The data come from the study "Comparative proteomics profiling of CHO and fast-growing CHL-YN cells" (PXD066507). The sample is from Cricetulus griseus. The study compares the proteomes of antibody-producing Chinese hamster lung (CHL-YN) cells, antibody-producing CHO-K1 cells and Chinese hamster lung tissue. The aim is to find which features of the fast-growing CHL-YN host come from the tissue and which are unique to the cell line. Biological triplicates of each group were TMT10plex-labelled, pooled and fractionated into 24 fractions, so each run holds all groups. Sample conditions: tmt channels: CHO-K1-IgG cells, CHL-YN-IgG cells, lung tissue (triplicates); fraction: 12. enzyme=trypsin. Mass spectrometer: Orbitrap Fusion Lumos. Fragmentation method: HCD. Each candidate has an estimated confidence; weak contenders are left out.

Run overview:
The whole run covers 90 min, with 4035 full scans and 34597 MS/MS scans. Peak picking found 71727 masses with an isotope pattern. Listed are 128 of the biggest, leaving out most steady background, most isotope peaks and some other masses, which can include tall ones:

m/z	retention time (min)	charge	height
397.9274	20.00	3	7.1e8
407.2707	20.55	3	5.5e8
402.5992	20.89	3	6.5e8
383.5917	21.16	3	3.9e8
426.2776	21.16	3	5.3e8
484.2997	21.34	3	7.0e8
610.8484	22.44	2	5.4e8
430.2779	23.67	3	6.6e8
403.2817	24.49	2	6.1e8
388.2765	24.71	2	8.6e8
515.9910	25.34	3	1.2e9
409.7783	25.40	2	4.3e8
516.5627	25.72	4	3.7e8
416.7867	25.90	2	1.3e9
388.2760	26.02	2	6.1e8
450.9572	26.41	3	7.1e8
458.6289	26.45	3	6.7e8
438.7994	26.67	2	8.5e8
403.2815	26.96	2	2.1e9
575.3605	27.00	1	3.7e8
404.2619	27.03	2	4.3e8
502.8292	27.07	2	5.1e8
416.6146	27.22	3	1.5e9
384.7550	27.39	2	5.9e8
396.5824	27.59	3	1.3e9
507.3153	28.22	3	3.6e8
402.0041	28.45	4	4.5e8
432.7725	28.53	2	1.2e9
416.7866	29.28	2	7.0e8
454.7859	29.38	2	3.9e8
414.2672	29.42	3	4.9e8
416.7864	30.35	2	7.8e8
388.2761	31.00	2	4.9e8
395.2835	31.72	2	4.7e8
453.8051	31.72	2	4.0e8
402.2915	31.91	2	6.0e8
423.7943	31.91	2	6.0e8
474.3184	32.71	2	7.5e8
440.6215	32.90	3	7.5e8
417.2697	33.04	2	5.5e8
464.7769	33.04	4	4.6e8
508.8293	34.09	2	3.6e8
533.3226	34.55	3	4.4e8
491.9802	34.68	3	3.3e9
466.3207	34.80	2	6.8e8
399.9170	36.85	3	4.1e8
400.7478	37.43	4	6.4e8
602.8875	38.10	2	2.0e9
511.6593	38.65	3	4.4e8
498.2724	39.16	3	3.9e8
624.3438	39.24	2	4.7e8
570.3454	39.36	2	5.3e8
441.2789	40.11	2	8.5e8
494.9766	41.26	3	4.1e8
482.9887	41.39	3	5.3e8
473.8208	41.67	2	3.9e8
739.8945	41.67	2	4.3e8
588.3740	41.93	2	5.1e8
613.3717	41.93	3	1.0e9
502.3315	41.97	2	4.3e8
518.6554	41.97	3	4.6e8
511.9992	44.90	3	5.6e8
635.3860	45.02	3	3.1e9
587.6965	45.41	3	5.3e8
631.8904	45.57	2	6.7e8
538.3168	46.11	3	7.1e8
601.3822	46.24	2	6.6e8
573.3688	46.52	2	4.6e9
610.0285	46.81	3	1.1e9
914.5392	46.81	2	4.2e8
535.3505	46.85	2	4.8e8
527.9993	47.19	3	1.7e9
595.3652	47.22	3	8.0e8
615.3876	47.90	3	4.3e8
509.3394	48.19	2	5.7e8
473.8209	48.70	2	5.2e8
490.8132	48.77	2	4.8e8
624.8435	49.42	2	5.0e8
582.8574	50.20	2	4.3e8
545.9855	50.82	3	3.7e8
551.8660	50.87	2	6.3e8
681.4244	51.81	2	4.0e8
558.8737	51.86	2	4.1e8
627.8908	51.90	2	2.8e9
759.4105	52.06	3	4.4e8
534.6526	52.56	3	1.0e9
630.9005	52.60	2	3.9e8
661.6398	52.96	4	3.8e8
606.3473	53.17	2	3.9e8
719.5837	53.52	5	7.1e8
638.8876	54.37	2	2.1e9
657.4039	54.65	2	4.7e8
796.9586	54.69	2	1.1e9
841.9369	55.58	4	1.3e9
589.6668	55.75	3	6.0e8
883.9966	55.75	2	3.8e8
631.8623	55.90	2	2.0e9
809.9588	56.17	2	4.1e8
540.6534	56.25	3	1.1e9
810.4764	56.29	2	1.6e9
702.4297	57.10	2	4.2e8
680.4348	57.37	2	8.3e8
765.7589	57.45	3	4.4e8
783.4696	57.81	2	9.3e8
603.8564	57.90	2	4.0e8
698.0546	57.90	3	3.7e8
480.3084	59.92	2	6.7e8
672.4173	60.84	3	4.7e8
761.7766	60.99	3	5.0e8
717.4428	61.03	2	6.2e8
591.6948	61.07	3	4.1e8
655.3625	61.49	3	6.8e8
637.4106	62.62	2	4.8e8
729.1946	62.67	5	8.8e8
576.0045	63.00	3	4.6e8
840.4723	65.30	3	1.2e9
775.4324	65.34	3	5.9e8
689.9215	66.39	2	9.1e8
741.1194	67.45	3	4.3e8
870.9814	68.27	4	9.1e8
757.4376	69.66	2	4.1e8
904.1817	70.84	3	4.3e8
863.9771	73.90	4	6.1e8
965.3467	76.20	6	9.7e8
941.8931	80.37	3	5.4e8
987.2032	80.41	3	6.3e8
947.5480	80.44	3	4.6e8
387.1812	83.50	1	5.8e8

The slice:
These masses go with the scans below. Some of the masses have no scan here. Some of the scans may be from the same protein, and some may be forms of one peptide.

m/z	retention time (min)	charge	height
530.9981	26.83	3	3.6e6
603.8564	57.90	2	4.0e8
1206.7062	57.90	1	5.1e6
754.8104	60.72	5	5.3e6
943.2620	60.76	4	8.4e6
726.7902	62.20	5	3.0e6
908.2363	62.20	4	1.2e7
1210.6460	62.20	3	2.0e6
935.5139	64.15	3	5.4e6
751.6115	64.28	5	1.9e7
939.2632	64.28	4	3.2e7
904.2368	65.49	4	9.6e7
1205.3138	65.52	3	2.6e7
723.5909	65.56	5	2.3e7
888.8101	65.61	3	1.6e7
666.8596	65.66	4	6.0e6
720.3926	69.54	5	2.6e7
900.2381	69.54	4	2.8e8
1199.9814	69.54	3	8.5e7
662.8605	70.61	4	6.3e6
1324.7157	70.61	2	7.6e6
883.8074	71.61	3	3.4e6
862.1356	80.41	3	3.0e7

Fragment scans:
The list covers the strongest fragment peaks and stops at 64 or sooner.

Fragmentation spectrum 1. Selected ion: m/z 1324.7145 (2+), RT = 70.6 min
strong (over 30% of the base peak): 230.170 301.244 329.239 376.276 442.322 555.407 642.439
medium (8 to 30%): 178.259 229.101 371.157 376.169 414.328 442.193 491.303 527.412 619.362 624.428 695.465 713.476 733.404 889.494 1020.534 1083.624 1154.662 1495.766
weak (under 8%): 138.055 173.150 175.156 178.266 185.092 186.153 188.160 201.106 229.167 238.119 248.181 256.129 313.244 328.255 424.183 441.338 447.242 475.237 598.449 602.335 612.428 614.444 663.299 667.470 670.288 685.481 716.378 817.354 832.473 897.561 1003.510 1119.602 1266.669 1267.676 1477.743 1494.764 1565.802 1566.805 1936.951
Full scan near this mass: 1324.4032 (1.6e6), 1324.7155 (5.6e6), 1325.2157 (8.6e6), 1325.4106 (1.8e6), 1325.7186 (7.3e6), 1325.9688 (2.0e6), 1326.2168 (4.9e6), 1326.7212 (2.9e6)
Match: [TMT6plex]-VIISAPSADAPMFVMGVNQDK[TMT6plex] (prob. 99%)
From: Glyceraldehyde-3-phosphate dehydrogenase (GAPDH, P17244)
Explained peaks:
185.092  int PS
201.106  int PM-CO
229.101  int PM
230.170  intact tag
238.119  int SAP-H2O
256.129  int SAP
301.244  a1
329.239  b1
371.157  int PSAD
376.169  int PMF
376.276  y1
414.328  a2
442.193  int PSADA
442.322  b2
475.237  int PMFV
491.303  y2
527.412  a3
555.407  b3
602.335  y3-NH3
614.444  a4
619.362  y3
624.428  b4-H2O
642.439  b4
663.299  int PMFVMG
685.481  a5
695.465  b5-H2O
713.476  b5
716.378  y4-NH3
733.404  y4
832.473  y5
889.494  y6
897.561  b7
1003.510  y7-NH3
1020.534  y7
1083.624  b9
1119.602  y8
1154.662  b10
1266.669  y9
1267.676  y9 13C
1477.743  y11-NH3
1494.764  y11
1495.766  y11 13C
1565.802  y12
1566.805  y12 13C

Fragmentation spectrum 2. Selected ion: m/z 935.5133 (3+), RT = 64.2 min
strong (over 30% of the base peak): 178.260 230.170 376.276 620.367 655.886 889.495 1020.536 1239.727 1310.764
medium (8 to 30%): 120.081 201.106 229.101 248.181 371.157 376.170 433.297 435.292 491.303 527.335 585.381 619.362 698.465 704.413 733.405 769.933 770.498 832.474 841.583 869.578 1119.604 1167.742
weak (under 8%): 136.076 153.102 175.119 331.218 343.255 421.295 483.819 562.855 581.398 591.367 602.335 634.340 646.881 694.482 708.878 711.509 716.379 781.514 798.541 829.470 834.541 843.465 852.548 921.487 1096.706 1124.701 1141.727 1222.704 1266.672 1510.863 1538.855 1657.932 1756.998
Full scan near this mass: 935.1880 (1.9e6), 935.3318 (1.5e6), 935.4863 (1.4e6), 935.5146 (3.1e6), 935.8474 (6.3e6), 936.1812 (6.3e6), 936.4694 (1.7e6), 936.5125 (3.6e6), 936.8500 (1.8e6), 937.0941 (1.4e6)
Against scan 1, this peptide measures about 156.10 Da heavier. The peaks in common include that scan's y2, y3, y4, y5, y6, y7, y8 and y9. Shifted by that mass: that scan's b3 to 711.509 (b4 here), b4 to 798.541 (b5 here), b5 to 869.578 (b6 here), b9 to 1239.727 (b10 here), b10 to 1310.764 (b11 here).
Match: [TMT6plex]-RVIISAPSADAPMFVMGVNQDK[TMT6plex] (prob. 99%)
From: Glyceraldehyde-3-phosphate dehydrogenase (GAPDH, P17244)
Explained peaks:
120.081  Imm-F
201.106  int PM-CO
229.101  int PM
230.170  intact tag
371.157  int PSAD
376.170  int PMF
376.276  y1
435.292  b6²⁺
483.819  b7²⁺
491.303  y2
527.335  b8²⁺
562.855  b9²⁺
581.398  b3-NH3
602.335  y3-NH3
619.362  y3
620.367  b10²⁺
646.881  b11-H2O²⁺
655.886  b11²⁺
694.482  b4-NH3
704.413  b12²⁺
711.509  b4
716.379  y4-NH3
733.405  y4
769.933  b13²⁺
781.514  b5-NH3
798.541  b5
832.474  y5
841.583  a6
843.465  b14²⁺
852.548  b6-NH3
869.578  b6
889.495  y6
1020.536  y7
1096.706  a9
1119.604  y8
1124.701  b9
1222.704  b10-NH3
1239.727  b10
1266.672  y9
1310.764  b11
1510.863  a13
1538.855  b13

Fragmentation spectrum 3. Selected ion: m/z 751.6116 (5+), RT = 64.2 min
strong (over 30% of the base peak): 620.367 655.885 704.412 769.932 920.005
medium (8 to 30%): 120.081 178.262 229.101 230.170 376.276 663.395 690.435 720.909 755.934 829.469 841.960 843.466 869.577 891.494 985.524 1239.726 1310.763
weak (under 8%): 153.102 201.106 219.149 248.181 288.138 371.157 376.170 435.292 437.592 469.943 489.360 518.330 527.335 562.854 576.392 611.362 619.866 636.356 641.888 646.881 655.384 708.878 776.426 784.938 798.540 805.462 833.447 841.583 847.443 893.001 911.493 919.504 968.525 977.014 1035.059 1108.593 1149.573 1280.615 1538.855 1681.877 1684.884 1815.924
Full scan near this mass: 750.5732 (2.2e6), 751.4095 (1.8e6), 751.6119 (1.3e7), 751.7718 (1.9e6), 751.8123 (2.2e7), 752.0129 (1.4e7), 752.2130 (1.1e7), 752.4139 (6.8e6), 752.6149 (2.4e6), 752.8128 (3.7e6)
Compared with scan 2, the neutral mass is about 949.50 Da heavier. Shared peaks include scan 2's b10²⁺, b11, b11²⁺, b12²⁺, b13, b13²⁺, b14²⁺ and y1.
Match: [TMT6plex]-RVIISAPSADAPMFVMGVNQDK[TMT6plex]YDNSLK[TMT6plex] (prob. 99%)
From: Glyceraldehyde-3-phosphate dehydrogenase (GAPDH, P17244)
Explained peaks:
120.081  Imm-F
201.106  int PM-CO
229.101  int PM
230.170  intact tag
288.138  int VMG
371.157  int PSAD
376.170  int PMF
376.276  y1
435.292  b6²⁺
489.360  y2
518.330  b8-H2O²⁺
527.335  b8²⁺
562.854  b9²⁺
576.392  y3
611.362  b10-H2O²⁺
620.367  b10²⁺
636.356  int DK[TMT6plex]Y
646.881  b11-H2O²⁺
655.885  b11²⁺
663.395  y7²⁺
690.435  y4
704.412  b12²⁺
720.909  y8²⁺
769.932  b13²⁺
776.426  y9-NH3²⁺
784.938  y9²⁺
798.540  b5
805.462  y5
833.447  y10-NH3²⁺
841.583  a6
841.960  y10²⁺
843.466  b14²⁺
869.577  b6
891.494  y11²⁺
893.001  b15²⁺
911.493  y12-NH3²⁺
920.005  y12²⁺
968.525  y6
977.014  y13-NH3²⁺
985.524  y13²⁺
1035.059  y14²⁺
1108.593  y15²⁺
1239.726  b10
1310.763  b11
1538.855  b13
1684.884  y27²⁺

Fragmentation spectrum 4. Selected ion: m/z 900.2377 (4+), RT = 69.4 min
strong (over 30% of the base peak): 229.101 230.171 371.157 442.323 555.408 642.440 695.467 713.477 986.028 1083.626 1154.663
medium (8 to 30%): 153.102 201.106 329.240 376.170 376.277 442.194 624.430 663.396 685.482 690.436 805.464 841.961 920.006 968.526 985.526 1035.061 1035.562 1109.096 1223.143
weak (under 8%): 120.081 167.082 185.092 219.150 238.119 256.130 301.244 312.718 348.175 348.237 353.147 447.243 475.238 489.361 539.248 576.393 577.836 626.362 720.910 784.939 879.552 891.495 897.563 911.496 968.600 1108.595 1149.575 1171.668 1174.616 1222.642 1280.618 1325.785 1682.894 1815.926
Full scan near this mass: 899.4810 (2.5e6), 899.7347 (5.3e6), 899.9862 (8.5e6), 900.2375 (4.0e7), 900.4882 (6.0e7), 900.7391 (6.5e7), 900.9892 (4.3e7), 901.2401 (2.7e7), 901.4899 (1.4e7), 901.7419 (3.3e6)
Relative to scan 3, this peptide measures about 156.10 Da lighter. The peaks in common include scan 3's y8²⁺, y9²⁺, y10²⁺, y11²⁺, y12²⁺, y13²⁺, y14²⁺ and y15²⁺. Moved by the same mass: that scan's b5 to 642.440 (b4 here), b6 to 713.477 (b5 here), b10 to 1083.626 (b9 here), b11 to 1154.663 (b10 here).
Match: [TMT6plex]-VIISAPSADAPMFVMGVNQDK[TMT6plex]YDNSLK[TMT6plex] (prob. 99%)
From: Glyceraldehyde-3-phosphate dehydrogenase (GAPDH, P17244)
Explained peaks:
120.081  Imm-F
167.082  int PS-H2O
185.092  int PS
201.106  int PM-CO
229.101  int PM
230.171  intact tag
238.119  int SAP-H2O
256.130  int SAP
301.244  a1
329.240  b1
371.157  int PSAD
376.170  int PMF
376.277  y1
442.194  int PSADA
442.323  b2
475.238  int PMFV
489.361  y2
539.248  int PSADAP
555.408  b3
576.393  y3
624.430  b4-H2O
642.440  b4
663.396  y7²⁺
685.482  a5
690.436  y4
695.467  b5-H2O
713.477  b5
720.910  y8²⁺
784.939  y9²⁺
805.464  y5
841.961  y10²⁺
879.552  b7-H2O
891.495  y11²⁺
897.563  b7
911.496  y12-NH3²⁺
920.006  y12²⁺
968.526  y6
968.600  b8
985.526  y13²⁺
986.028  y13²⁺ 13C
1035.061  y14²⁺
1035.562  y14²⁺ 13C
1083.626  b9
1108.595  y15²⁺
1109.096  y15²⁺ 13C
1154.663  b10
1222.642  y17²⁺
1223.143  y17²⁺ 13C
1325.785  y7

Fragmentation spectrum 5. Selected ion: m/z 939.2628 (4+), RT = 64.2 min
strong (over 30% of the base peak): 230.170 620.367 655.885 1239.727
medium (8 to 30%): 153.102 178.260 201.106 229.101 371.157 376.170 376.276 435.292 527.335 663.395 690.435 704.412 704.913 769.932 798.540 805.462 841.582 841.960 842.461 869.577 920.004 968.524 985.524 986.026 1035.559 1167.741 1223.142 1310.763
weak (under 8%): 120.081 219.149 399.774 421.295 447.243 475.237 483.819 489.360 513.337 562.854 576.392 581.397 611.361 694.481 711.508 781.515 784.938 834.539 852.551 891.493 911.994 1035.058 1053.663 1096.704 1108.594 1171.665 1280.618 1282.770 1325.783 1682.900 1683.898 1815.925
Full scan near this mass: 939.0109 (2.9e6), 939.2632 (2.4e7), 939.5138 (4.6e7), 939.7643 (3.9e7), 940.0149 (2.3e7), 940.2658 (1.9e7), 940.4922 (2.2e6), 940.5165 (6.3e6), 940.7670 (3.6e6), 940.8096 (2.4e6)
The same neutral mass as scan 3, in a different charge state and at about the same time. Shared peaks include scan 3's y7²⁺, y9²⁺, y10²⁺, y11²⁺, y12²⁺, y13²⁺, y14²⁺ and y15²⁺.
Match: [TMT6plex]-RVIISAPSADAPMFVMGVNQDK[TMT6plex]YDNSLK[TMT6plex] (prob. 99%)
From: Glyceraldehyde-3-phosphate dehydrogenase (GAPDH, P17244)
Explained peaks:
120.081  Imm-F
201.106  int PM-CO
229.101  int PM
230.170  intact tag
371.157  int PSAD
376.170  int PMF
376.276  y1
399.774  b5²⁺
435.292  b6²⁺
475.237  int PMFV
483.819  b7²⁺
489.360  y2
527.335  b8²⁺
562.854  b9²⁺
576.392  y3
581.397  b3-NH3
611.361  b10-H2O²⁺
620.367  b10²⁺
655.885  b11²⁺
663.395  y7²⁺
690.435  y4
694.481  b4-NH3
704.412  b12²⁺
704.913  b12²⁺ 13C
711.508  b4
769.932  b13²⁺
781.515  b5-NH3
784.938  y9²⁺
798.540  b5
805.462  y5
841.582  a6
841.960  y10²⁺
842.461  y10²⁺ 13C
852.551  b6-NH3
869.577  b6
891.493  y11²⁺
920.004  y12²⁺
968.524  y6
985.524  y13²⁺
986.026  y13²⁺ 13C
1035.058  y14²⁺
1035.559  y14²⁺ 13C
1053.663  b8
1108.594  y15²⁺
1239.727  b10
1282.770  a11
1310.763  b11
1325.783  y7
1682.900  y10
1683.898  y10 13C

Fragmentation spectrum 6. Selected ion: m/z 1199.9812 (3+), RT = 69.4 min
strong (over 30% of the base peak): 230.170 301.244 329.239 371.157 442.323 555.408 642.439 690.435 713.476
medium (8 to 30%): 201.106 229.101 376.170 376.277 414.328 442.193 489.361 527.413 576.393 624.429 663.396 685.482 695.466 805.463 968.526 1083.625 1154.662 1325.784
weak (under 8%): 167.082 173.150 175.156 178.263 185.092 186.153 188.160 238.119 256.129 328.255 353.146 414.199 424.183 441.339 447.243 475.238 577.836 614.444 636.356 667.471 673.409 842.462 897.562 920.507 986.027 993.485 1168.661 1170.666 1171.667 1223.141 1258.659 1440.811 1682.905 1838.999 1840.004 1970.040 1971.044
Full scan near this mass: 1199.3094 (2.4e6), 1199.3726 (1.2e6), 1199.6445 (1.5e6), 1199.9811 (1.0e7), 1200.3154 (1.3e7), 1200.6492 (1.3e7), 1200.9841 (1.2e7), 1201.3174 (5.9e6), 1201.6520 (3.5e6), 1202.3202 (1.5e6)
The same neutral mass as scan 4, at another charge and at about the same time. Shared peaks include that scan's y1, y2, y3, y4, y5, y6, y7 and y7²⁺.
Match: [TMT6plex]-VIISAPSADAPMFVMGVNQDK[TMT6plex]YDNSLK[TMT6plex] (prob. 99%)
From: Glyceraldehyde-3-phosphate dehydrogenase (GAPDH, P17244)
Explained peaks:
167.082  int PS-H2O
185.092  int PS
201.106  int PM-CO
229.101  int PM
230.170  intact tag
238.119  int SAP-H2O
256.129  int SAP
301.244  a1
329.239  b1
371.157  int PSAD
376.170  int PMF
376.277  y1
414.328  a2
442.193  int PSADA
442.323  b2
475.238  int PMFV
489.361  y2
527.413  a3
555.408  b3
576.393  y3
614.444  a4
624.429  b4-H2O
636.356  int DK[TMT6plex]Y
642.439  b4
663.396  y7²⁺
673.409  y4-NH3
685.482  a5
690.435  y4
695.466  b5-H2O
713.476  b5
805.463  y5
897.562  b7
968.526  y6
1083.625  b9
1154.662  b10
1325.784  y7
1440.811  y8
1682.905  y10
1838.999  y12
1840.004  y12 13C
1970.040  y13
1971.044  y13 13C

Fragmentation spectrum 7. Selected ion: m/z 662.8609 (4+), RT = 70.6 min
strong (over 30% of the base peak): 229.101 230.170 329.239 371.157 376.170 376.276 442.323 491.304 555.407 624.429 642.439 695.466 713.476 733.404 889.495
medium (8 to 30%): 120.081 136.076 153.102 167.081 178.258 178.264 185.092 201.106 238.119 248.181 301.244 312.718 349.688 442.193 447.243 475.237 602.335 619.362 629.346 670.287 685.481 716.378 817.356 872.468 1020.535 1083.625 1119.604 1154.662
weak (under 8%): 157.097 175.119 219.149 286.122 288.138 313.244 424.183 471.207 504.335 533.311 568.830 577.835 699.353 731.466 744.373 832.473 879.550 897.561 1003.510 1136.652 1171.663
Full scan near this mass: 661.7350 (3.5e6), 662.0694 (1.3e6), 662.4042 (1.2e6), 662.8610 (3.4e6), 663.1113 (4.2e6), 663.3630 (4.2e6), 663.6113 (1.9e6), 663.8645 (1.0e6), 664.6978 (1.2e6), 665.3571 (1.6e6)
The same neutral mass as scan 1, in a different charge state and at about the same time. The peaks in common include scan 1's y1, y2, y3, y4, y5, y6, y7 and y8.
Match: [TMT6plex]-VIISAPSADAPMFVMGVNQDK[TMT6plex] (prob. 99%)
From: Glyceraldehyde-3-phosphate dehydrogenase (GAPDH, P17244)
Explained peaks:
120.081  Imm-F
157.097  int GV
167.081  int PS-H2O
185.092  int PS
201.106  int PM-CO
229.101  int PM
230.170  intact tag
288.138  int VMG
301.244  a1
329.239  b1
371.157  int PSAD
376.170  int PMF
376.276  y1
442.193  int PSADA
442.323  b2
475.237  int PMFV
491.304  y2
555.407  b3
602.335  y3-NH3
619.362  y3
624.429  b4-H2O
642.439  b4
685.481  a5
695.466  b5-H2O
713.476  b5
716.378  y4-NH3
733.404  y4
832.473  y5
872.468  y6-NH3
879.550  b7-H2O
889.495  y6
897.561  b7
1003.510  y7-NH3
1020.535  y7
1083.625  b9
1119.604  y8
1136.652  b10-H2O
1154.662  b10

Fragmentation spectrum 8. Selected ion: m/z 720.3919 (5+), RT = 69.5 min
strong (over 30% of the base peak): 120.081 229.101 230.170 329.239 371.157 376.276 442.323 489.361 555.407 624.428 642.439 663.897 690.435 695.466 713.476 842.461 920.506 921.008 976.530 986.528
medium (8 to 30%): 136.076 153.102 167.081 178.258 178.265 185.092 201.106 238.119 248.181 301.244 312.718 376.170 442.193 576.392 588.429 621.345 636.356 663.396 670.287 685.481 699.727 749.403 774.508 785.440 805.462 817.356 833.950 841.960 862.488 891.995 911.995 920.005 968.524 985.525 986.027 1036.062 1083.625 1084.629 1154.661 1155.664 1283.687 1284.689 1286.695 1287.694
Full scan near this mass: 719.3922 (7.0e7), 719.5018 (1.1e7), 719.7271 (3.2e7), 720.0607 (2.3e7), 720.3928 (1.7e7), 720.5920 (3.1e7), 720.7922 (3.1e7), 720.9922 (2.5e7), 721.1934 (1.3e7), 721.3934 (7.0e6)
The same neutral mass as scan 6, in a different charge state and at about the same time. The peaks in common include that scan's b10, y1, y2, y3, y4, y5, y6 and y7²⁺.
Match: [TMT6plex]-VIISAPSADAPMFVMGVNQDK[TMT6plex]YDNSLK[TMT6plex] (prob. 99%)
From: Glyceraldehyde-3-phosphate dehydrogenase (GAPDH, P17244)
Explained peaks:
120.081  Imm-F
136.076  Imm-Y
167.081  int PS-H2O
185.092  int PS
201.106  int PM-CO
229.101  int PM
230.170  intact tag
301.244  a1
329.239  b1
371.157  int PSAD
376.170  int PMF
376.276  y1
442.193  int PSADA
442.323  b2
489.361  y2
555.407  b3
576.392  y3
624.428  b4-H2O
636.356  int DK[TMT6plex]Y
642.439  b4
663.396  y7²⁺
685.481  a5
690.435  y4
695.466  b5-H2O
713.476  b5
805.462  y5
841.960  y10²⁺
920.005  y12²⁺
920.506  y12²⁺ 13C
921.008  y12²⁺ 13C2
968.524  y6
985.525  y13²⁺
986.027  y13²⁺ 13C
986.528  y13²⁺ 13C2
1083.625  b9
1084.629  b9 13C
1154.661  b10
1155.664  b10 13C

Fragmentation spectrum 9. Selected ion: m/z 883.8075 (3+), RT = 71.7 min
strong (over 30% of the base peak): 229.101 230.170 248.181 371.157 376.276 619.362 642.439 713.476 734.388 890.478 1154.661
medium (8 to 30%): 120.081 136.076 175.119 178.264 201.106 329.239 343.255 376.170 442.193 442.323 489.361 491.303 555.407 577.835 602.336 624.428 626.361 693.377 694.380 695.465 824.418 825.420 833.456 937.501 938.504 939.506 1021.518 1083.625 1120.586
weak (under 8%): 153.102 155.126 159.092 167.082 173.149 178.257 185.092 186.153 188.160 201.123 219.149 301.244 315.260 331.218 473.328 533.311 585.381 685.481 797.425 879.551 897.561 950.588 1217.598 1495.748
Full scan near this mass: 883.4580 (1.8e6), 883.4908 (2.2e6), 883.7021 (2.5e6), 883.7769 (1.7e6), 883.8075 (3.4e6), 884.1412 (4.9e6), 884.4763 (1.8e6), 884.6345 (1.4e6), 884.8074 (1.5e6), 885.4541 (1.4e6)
Compared with scan 7, the neutral mass is about 0.99 Da heavier. Shared peaks include that scan's b4, b5, b7, b9, b10, y1, y2 and y3. Shifted by that mass: scan 7's y4 to 734.388, y5 to 833.456, y6 to 890.478, y7 to 1021.518, y8 to 1120.586.
Match: [TMT6plex]-VIISAPSADAPMFVMGVN[Deamidated]QDK[TMT6plex] (prob. 99%)
From: Glyceraldehyde-3-phosphate dehydrogenase (GAPDH, P17244)
Explained peaks:
120.081  Imm-F
167.082  int PS-H2O
185.092  int PS
201.106  int PM-CO
201.123  int IS
229.101  int PM
230.170  intact tag
301.244  a1
329.239  b1
371.157  int PSAD
376.170  int PMF
376.276  y1
442.193  int PSADA
442.323  b2
491.303  y2
555.407  b3
602.336  y3-NH3
619.362  y3
624.428  b4-H2O
642.439  b4
685.481  a5
695.465  b5-H2O
713.476  b5
734.388  y4
833.456  y5
879.551  b7-H2O
890.478  y6
897.561  b7
950.588  b8-H2O
1021.518  y7
1083.625  b9
1120.586  y8
1154.661  b10
1495.748  y11

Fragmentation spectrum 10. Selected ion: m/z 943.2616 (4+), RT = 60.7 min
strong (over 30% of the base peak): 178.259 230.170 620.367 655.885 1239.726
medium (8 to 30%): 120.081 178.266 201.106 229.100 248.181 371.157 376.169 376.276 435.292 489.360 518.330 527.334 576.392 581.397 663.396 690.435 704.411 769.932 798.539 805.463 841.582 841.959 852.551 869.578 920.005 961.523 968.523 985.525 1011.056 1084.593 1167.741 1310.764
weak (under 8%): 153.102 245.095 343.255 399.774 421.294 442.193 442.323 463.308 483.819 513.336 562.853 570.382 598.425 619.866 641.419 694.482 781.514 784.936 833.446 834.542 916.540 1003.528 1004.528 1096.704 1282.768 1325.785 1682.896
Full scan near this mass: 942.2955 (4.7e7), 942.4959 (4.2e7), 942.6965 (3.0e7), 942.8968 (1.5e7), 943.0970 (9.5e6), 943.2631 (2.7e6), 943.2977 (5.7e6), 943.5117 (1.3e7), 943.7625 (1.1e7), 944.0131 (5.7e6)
Against scan 5, the neutral mass is about 16.00 Da heavier. Recurring here: scan 5's y4, y5, y6, y7, y7²⁺, y9²⁺, y10²⁺ and y12²⁺.
Match: [TMT6plex]-RVIISAPSADAPMFVM[Oxidation]GVNQDK[TMT6plex]YDNSLK[TMT6plex] (prob. 75%); or [TMT6plex]-RVIISAPSADAPM[Oxidation]FVMGVNQDK[TMT6plex]YDNSLK[TMT6plex] (prob. 25%)
The doubt is over which residue is modified.
From: Glyceraldehyde-3-phosphate dehydrogenase (GAPDH, P17244)
Explained peaks for the first candidate:
120.081  Imm-F
201.106  int PM-CO
229.100  int PM
230.170  intact tag
371.157  int PSAD
376.169  int PMF
376.276  y1
399.774  b5²⁺
435.292  b6²⁺
442.193  int PSADA
483.819  b7²⁺
489.360  y2
518.330  b8-H2O²⁺
527.334  b8²⁺
562.853  b9²⁺
576.392  y3
581.397  b3-NH3
598.425  b3
620.367  b10²⁺
655.885  b11²⁺
663.396  y7²⁺
690.435  y4
694.482  b4-NH3
704.411  b12²⁺
769.932  b13²⁺
781.514  b5-NH3
784.936  y9²⁺
798.539  b5
805.463  y5
833.446  y10-NH3²⁺
841.582  a6
841.959  y10²⁺
852.551  b6-NH3
869.578  b6
920.005  y12²⁺
968.523  y6
1239.726  b10
1282.768  a11
1310.764  b11
1325.785  y7

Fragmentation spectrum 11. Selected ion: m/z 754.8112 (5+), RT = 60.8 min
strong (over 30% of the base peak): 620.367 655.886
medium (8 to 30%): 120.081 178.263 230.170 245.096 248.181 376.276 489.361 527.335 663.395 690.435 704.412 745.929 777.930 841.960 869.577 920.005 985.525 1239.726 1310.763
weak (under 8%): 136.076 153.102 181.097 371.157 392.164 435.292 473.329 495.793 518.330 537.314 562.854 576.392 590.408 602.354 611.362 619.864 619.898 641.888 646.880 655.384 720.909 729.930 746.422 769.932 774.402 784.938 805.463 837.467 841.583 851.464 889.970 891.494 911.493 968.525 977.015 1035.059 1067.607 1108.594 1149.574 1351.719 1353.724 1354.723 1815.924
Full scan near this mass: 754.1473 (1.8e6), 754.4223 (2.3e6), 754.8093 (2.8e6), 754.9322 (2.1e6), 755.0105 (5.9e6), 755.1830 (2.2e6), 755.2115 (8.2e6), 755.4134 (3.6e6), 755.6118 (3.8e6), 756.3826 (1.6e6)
Relative to scan 5, this peptide measures about 16.00 Da heavier. Recurring here: that scan's y7²⁺, y9²⁺, y10²⁺, y11²⁺, y12²⁺, y13²⁺, y14²⁺ and y15²⁺. Shifted by that mass, divided by the ion's charge: that scan's b13²⁺ to 777.930.
Match: [TMT6plex]-RVIISAPSADAPM[Oxidation]FVMGVNQDK[TMT6plex]YDNSLK[TMT6plex] (prob. 99%)
From: Glyceraldehyde-3-phosphate dehydrogenase (GAPDH, P17244)
Explained peaks:
120.081  Imm-F
136.076  Imm-Y
230.170  intact tag
245.096  int PM[Oxidation]
371.157  int PSAD
376.276  y1
392.164  int PM[Oxidation]F
435.292  b6²⁺
489.361  y2
518.330  b8-H2O²⁺
527.335  b8²⁺
562.854  b9²⁺
576.392  y3
611.362  b10-H2O²⁺
620.367  b10²⁺
646.880  b11-H2O²⁺
655.886  b11²⁺
663.395  y7²⁺
690.435  y4
704.412  b12²⁺
720.909  y8²⁺
777.930  b13²⁺
784.938  y9²⁺
805.463  y5
841.583  a6
841.960  y10²⁺
851.464  b14²⁺
869.577  b6
891.494  y11²⁺
911.493  y12-NH3²⁺
920.005  y12²⁺
968.525  y6
977.015  y13-NH3²⁺
985.525  y13²⁺
1035.059  y14²⁺
1108.594  y15²⁺
1239.726  b10
1310.763  b11

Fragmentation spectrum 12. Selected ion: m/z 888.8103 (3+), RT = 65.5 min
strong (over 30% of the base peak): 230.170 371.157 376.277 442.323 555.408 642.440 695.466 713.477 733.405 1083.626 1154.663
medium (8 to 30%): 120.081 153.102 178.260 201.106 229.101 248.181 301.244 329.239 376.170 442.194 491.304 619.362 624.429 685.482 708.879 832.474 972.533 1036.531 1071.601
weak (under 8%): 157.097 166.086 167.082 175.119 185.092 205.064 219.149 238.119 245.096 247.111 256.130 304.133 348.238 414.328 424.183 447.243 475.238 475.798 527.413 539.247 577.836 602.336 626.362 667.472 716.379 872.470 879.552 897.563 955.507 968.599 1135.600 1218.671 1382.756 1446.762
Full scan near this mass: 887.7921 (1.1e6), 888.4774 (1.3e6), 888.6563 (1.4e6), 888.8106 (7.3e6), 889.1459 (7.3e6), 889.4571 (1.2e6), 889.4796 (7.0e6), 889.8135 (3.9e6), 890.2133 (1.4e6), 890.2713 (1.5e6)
Against scan 7, the neutral mass is about 15.99 Da heavier. The peaks in common include that scan's b7, b9, b10, y1, y2, y3, y4 and y5. Moved by the same mass: that scan's y7 to 1036.531, y8 to 1135.600.
Match: [TMT6plex]-VIISAPSADAPMFVM[Oxidation]GVNQDK[TMT6plex] (prob. 99%)
From: Glyceraldehyde-3-phosphate dehydrogenase (GAPDH, P17244)
Explained peaks:
120.081  Imm-F
157.097  int GV
167.082  int PS-H2O
185.092  int PS
201.106  int PM-CO
205.064  int M[Oxidation]G
229.101  int PM
230.170  intact tag
238.119  int SAP-H2O
247.111  int VM[Oxidation]
256.130  int SAP
301.244  a1
304.133  int VM[Oxidation]G
329.239  b1
371.157  int PSAD
376.170  int PMF
376.277  y1
414.328  a2
442.194  int PSADA
442.323  b2
475.238  int PMFV
491.304  y2
527.413  a3
539.247  int PSADAP
555.408  b3
602.336  y3-NH3
619.362  y3
624.429  b4-H2O
642.440  b4
685.482  a5
695.466  b5-H2O
713.477  b5
716.379  y4-NH3
733.405  y4
832.474  y5
872.470  y6-NH3
879.552  b7-H2O
897.563  b7
968.599  b8
972.533  y7-CH4SO
1036.531  y7
1071.601  y8-CH4SO
1083.626  b9
1135.600  y8
1154.663  b10
1218.671  y9-CH4SO
1382.756  b12
1446.762  y11-CH4SO

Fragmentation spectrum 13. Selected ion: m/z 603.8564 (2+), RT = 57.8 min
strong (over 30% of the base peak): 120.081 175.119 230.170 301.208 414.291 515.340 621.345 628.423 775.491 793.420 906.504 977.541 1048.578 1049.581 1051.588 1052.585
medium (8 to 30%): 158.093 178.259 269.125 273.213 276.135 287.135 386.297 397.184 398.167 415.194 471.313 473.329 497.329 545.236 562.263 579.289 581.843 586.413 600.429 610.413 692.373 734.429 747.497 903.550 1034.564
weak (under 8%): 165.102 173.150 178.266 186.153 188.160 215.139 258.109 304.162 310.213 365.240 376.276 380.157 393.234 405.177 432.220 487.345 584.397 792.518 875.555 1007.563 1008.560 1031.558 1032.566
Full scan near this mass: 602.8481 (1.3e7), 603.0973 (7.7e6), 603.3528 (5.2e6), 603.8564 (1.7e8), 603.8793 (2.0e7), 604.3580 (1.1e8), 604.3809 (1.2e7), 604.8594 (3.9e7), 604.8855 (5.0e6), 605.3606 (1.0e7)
Match: [TMT6plex]-AITIFQER (prob. 99%)
From: Glyceraldehyde-3-phosphate dehydrogenase (GAPDH, P17244)
Explained peaks:
120.081  Imm-F
158.093  y1-NH3
175.119  y1
215.139  int IT
230.170  intact tag
258.109  int QE
273.213  a1
276.135  int FQ
287.135  y2-NH3
301.208  b1
304.162  y2
386.297  a2
405.177  int FQE
414.291  b2
415.194  y3-NH3
432.220  y3
487.345  a3
497.329  b3-H2O
515.340  b3
562.263  y4-NH3
579.289  y4
600.429  a4
610.413  b4-H2O
628.423  b4
692.373  y5
747.497  a5
775.491  b5
793.420  y6
875.555  a6
903.550  b6
906.504  y7

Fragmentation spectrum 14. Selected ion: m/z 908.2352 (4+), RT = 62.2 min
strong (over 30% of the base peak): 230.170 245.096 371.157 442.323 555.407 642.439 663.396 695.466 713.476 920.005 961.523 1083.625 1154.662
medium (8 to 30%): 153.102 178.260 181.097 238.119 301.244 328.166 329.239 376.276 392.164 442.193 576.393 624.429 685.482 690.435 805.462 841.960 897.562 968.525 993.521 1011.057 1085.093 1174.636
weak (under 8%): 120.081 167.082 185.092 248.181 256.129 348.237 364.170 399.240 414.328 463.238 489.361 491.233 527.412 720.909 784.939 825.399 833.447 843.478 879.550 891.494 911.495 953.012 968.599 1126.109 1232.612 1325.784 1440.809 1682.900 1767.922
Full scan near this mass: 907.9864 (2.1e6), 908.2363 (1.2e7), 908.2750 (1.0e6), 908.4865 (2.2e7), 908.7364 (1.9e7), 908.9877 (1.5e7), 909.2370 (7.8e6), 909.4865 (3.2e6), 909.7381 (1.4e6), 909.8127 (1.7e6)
Compared with scan 8, the neutral mass is about 31.99 Da heavier. Shared peaks include scan 8's y2, y3, y4, y5, y6, y7²⁺, y10²⁺ and y12²⁺.
Match: [TMT6plex]-VIISAPSADAPM[Oxidation]FVM[Oxidation]GVNQDK[TMT6plex]YDNSLK[TMT6plex] (prob. 99%)
From: Glyceraldehyde-3-phosphate dehydrogenase (GAPDH, P17244)
Explained peaks:
120.081  Imm-F
167.082  int PS-H2O
185.092  int PS
230.170  intact tag
238.119  int SAP-H2O
245.096  int PM[Oxidation]
256.129  int SAP
301.244  a1
329.239  b1
371.157  int PSAD
376.276  y1
392.164  int PM[Oxidation]F
414.328  a2
442.193  int PSADA
442.323  b2
489.361  y2
491.233  int PM[Oxidation]FV
527.412  a3
555.407  b3
576.393  y3
624.429  b4-H2O
642.439  b4
663.396  y7²⁺
685.482  a5
690.435  y4
695.466  b5-H2O
713.476  b5
720.909  y8²⁺
784.939  y9²⁺
805.462  y5
833.447  y10-NH3²⁺
841.960  y10²⁺
879.550  b7-H2O
891.494  y11²⁺
897.562  b7
911.495  y12-NH3²⁺
920.005  y12²⁺
961.523  y13-CH4SO²⁺
968.525  y6
968.599  b8
993.521  y13²⁺
1083.625  b9
1154.662  b10
1325.784  y7
1440.809  y8
1682.900  y10

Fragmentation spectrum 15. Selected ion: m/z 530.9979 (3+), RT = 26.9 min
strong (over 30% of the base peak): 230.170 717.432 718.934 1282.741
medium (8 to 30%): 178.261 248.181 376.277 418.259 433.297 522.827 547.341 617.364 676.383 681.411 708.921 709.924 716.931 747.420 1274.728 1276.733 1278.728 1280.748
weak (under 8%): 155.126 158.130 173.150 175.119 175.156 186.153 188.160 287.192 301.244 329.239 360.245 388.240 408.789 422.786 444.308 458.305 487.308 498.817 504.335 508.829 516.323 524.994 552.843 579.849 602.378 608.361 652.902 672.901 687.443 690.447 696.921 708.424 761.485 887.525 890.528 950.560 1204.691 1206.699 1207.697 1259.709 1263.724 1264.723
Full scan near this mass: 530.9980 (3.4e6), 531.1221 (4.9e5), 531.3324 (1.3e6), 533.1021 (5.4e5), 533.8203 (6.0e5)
Match: [TMT6plex]-GTVK[TMT6plex]AENGK[TMT6plex] (prob. 99%)
From: Glyceraldehyde-3-phosphate dehydrogenase (GAPDH, P17244)
Explained peaks:
230.170  intact tag
287.192  b1
360.245  a2
376.277  y1
388.240  b2
422.786  b4²⁺
433.297  y2
458.305  b5²⁺
487.308  b3
522.827  b6²⁺
524.994  precursor-H2O³⁺
547.341  y3
552.843  y6²⁺
579.849  b7²⁺
602.378  y7²⁺
608.361  b8²⁺
652.902  y8²⁺
676.383  y4
747.420  y5

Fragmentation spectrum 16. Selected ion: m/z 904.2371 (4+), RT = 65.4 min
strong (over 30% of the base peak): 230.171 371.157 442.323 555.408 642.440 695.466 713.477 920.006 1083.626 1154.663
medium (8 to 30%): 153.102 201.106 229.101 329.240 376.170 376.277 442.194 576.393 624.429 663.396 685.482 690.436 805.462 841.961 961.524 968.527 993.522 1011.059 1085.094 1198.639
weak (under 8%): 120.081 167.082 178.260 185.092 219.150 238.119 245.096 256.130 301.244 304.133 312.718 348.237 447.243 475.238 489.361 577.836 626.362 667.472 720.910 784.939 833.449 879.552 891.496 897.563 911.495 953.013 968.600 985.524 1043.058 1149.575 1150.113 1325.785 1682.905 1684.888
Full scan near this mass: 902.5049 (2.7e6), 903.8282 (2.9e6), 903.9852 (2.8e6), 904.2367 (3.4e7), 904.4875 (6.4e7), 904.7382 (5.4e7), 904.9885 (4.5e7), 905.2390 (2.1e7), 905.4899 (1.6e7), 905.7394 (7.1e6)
Against scan 14, the neutral mass is about 15.99 Da lighter. The peaks in common include that scan's y7²⁺, y8²⁺, y9²⁺, y10, y10²⁺, y11²⁺, y12²⁺ and y13²⁺.
Match: [TMT6plex]-VIISAPSADAPMFVM[Oxidation]GVNQDK[TMT6plex]YDNSLK[TMT6plex] (prob. 85%); or [TMT6plex]-VIISAPSADAPM[Oxidation]FVMGVNQDK[TMT6plex]YDNSLK[TMT6plex] (prob. 15%)
The doubt is over which residue is modified.
From: Glyceraldehyde-3-phosphate dehydrogenase (GAPDH, P17244)
Explained peaks for the first candidate:
120.081  Imm-F
167.082  int PS-H2O
185.092  int PS
201.106  int PM-CO
229.101  int PM
230.171  intact tag
238.119  int SAP-H2O
256.130  int SAP
301.244  a1
304.133  int VM[Oxidation]G
329.240  b1
371.157  int PSAD
376.170  int PMF
376.277  y1
442.194  int PSADA
442.323  b2
475.238  int PMFV
489.361  y2
555.408  b3
576.393  y3
624.429  b4-H2O
642.440  b4
663.396  y7²⁺
685.482  a5
690.436  y4
695.466  b5-H2O
713.477  b5
720.910  y8²⁺
784.939  y9²⁺
805.462  y5
833.449  y10-NH3²⁺
841.961  y10²⁺
879.552  b7-H2O
891.496  y11²⁺
897.563  b7
911.495  y12-NH3²⁺
920.006  y12²⁺
961.524  y13-CH4SO²⁺
968.527  y6
968.600  b8
993.522  y13²⁺
1011.059  y14-CH4SO²⁺
1043.058  y14²⁺
1083.626  b9
1154.663  b10
1325.785  y7
1682.905  y10

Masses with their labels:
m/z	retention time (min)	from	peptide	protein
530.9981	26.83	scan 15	[TMT6plex]-GTVK[TMT6plex]AENGK[TMT6plex]	GAPDH
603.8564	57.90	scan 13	[TMT6plex]-AITIFQER	GAPDH
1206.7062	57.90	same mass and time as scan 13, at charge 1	[TMT6plex]-AITIFQER	GAPDH
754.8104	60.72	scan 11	[TMT6plex]-RVIISAPSADAPM[Oxidation]FVMGVNQDK[TMT6plex]YDNSLK[TMT6plex]	GAPDH
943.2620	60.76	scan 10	[TMT6plex]-RVIISAPSADAPMFVM[Oxidation]GVNQDK[TMT6plex]YDNSLK[TMT6plex] (site uncertain)	GAPDH
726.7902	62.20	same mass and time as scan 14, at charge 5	[TMT6plex]-VIISAPSADAPM[Oxidation]FVM[Oxidation]GVNQDK[TMT6plex]YDNSLK[TMT6plex]	GAPDH
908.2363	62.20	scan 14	[TMT6plex]-VIISAPSADAPM[Oxidation]FVM[Oxidation]GVNQDK[TMT6plex]YDNSLK[TMT6plex]	GAPDH
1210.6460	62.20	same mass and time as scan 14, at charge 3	[TMT6plex]-VIISAPSADAPM[Oxidation]FVM[Oxidation]GVNQDK[TMT6plex]YDNSLK[TMT6plex]	GAPDH
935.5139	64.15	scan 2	[TMT6plex]-RVIISAPSADAPMFVMGVNQDK[TMT6plex]	GAPDH
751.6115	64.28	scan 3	[TMT6plex]-RVIISAPSADAPMFVMGVNQDK[TMT6plex]YDNSLK[TMT6plex]	GAPDH
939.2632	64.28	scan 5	[TMT6plex]-RVIISAPSADAPMFVMGVNQDK[TMT6plex]YDNSLK[TMT6plex]	GAPDH
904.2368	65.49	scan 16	[TMT6plex]-VIISAPSADAPMFVM[Oxidation]GVNQDK[TMT6plex]YDNSLK[TMT6plex] (site uncertain)	GAPDH
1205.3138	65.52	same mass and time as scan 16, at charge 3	[TMT6plex]-VIISAPSADAPMFVM[Oxidation]GVNQDK[TMT6plex]YDNSLK[TMT6plex] (site uncertain)	GAPDH
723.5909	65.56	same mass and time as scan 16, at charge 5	[TMT6plex]-VIISAPSADAPMFVM[Oxidation]GVNQDK[TMT6plex]YDNSLK[TMT6plex] (site uncertain)	GAPDH
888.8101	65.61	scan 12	[TMT6plex]-VIISAPSADAPMFVM[Oxidation]GVNQDK[TMT6plex]	GAPDH
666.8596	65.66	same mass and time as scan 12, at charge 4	[TMT6plex]-VIISAPSADAPMFVM[Oxidation]GVNQDK[TMT6plex]	GAPDH
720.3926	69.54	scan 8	[TMT6plex]-VIISAPSADAPMFVMGVNQDK[TMT6plex]YDNSLK[TMT6plex]	GAPDH
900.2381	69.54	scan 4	[TMT6plex]-VIISAPSADAPMFVMGVNQDK[TMT6plex]YDNSLK[TMT6plex]	GAPDH
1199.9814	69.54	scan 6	[TMT6plex]-VIISAPSADAPMFVMGVNQDK[TMT6plex]YDNSLK[TMT6plex]	GAPDH
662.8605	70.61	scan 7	[TMT6plex]-VIISAPSADAPMFVMGVNQDK[TMT6plex]	GAPDH
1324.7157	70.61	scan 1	[TMT6plex]-VIISAPSADAPMFVMGVNQDK[TMT6plex]	GAPDH
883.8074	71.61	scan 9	[TMT6plex]-VIISAPSADAPMFVMGVN[Deamidated]QDK[TMT6plex]	GAPDH
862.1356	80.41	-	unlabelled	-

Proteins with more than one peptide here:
- Scans 1, 2, 3, 4, 5, 6, 7, 8, 9, 10, 11, 12, 13, 14, 15 and 16: 6 peptides of Glyceraldehyde-3-phosphate dehydrogenase (GAPDH, P17244). These scans cover residues 56-64, 71-78 and 116-143 of its 333 residues.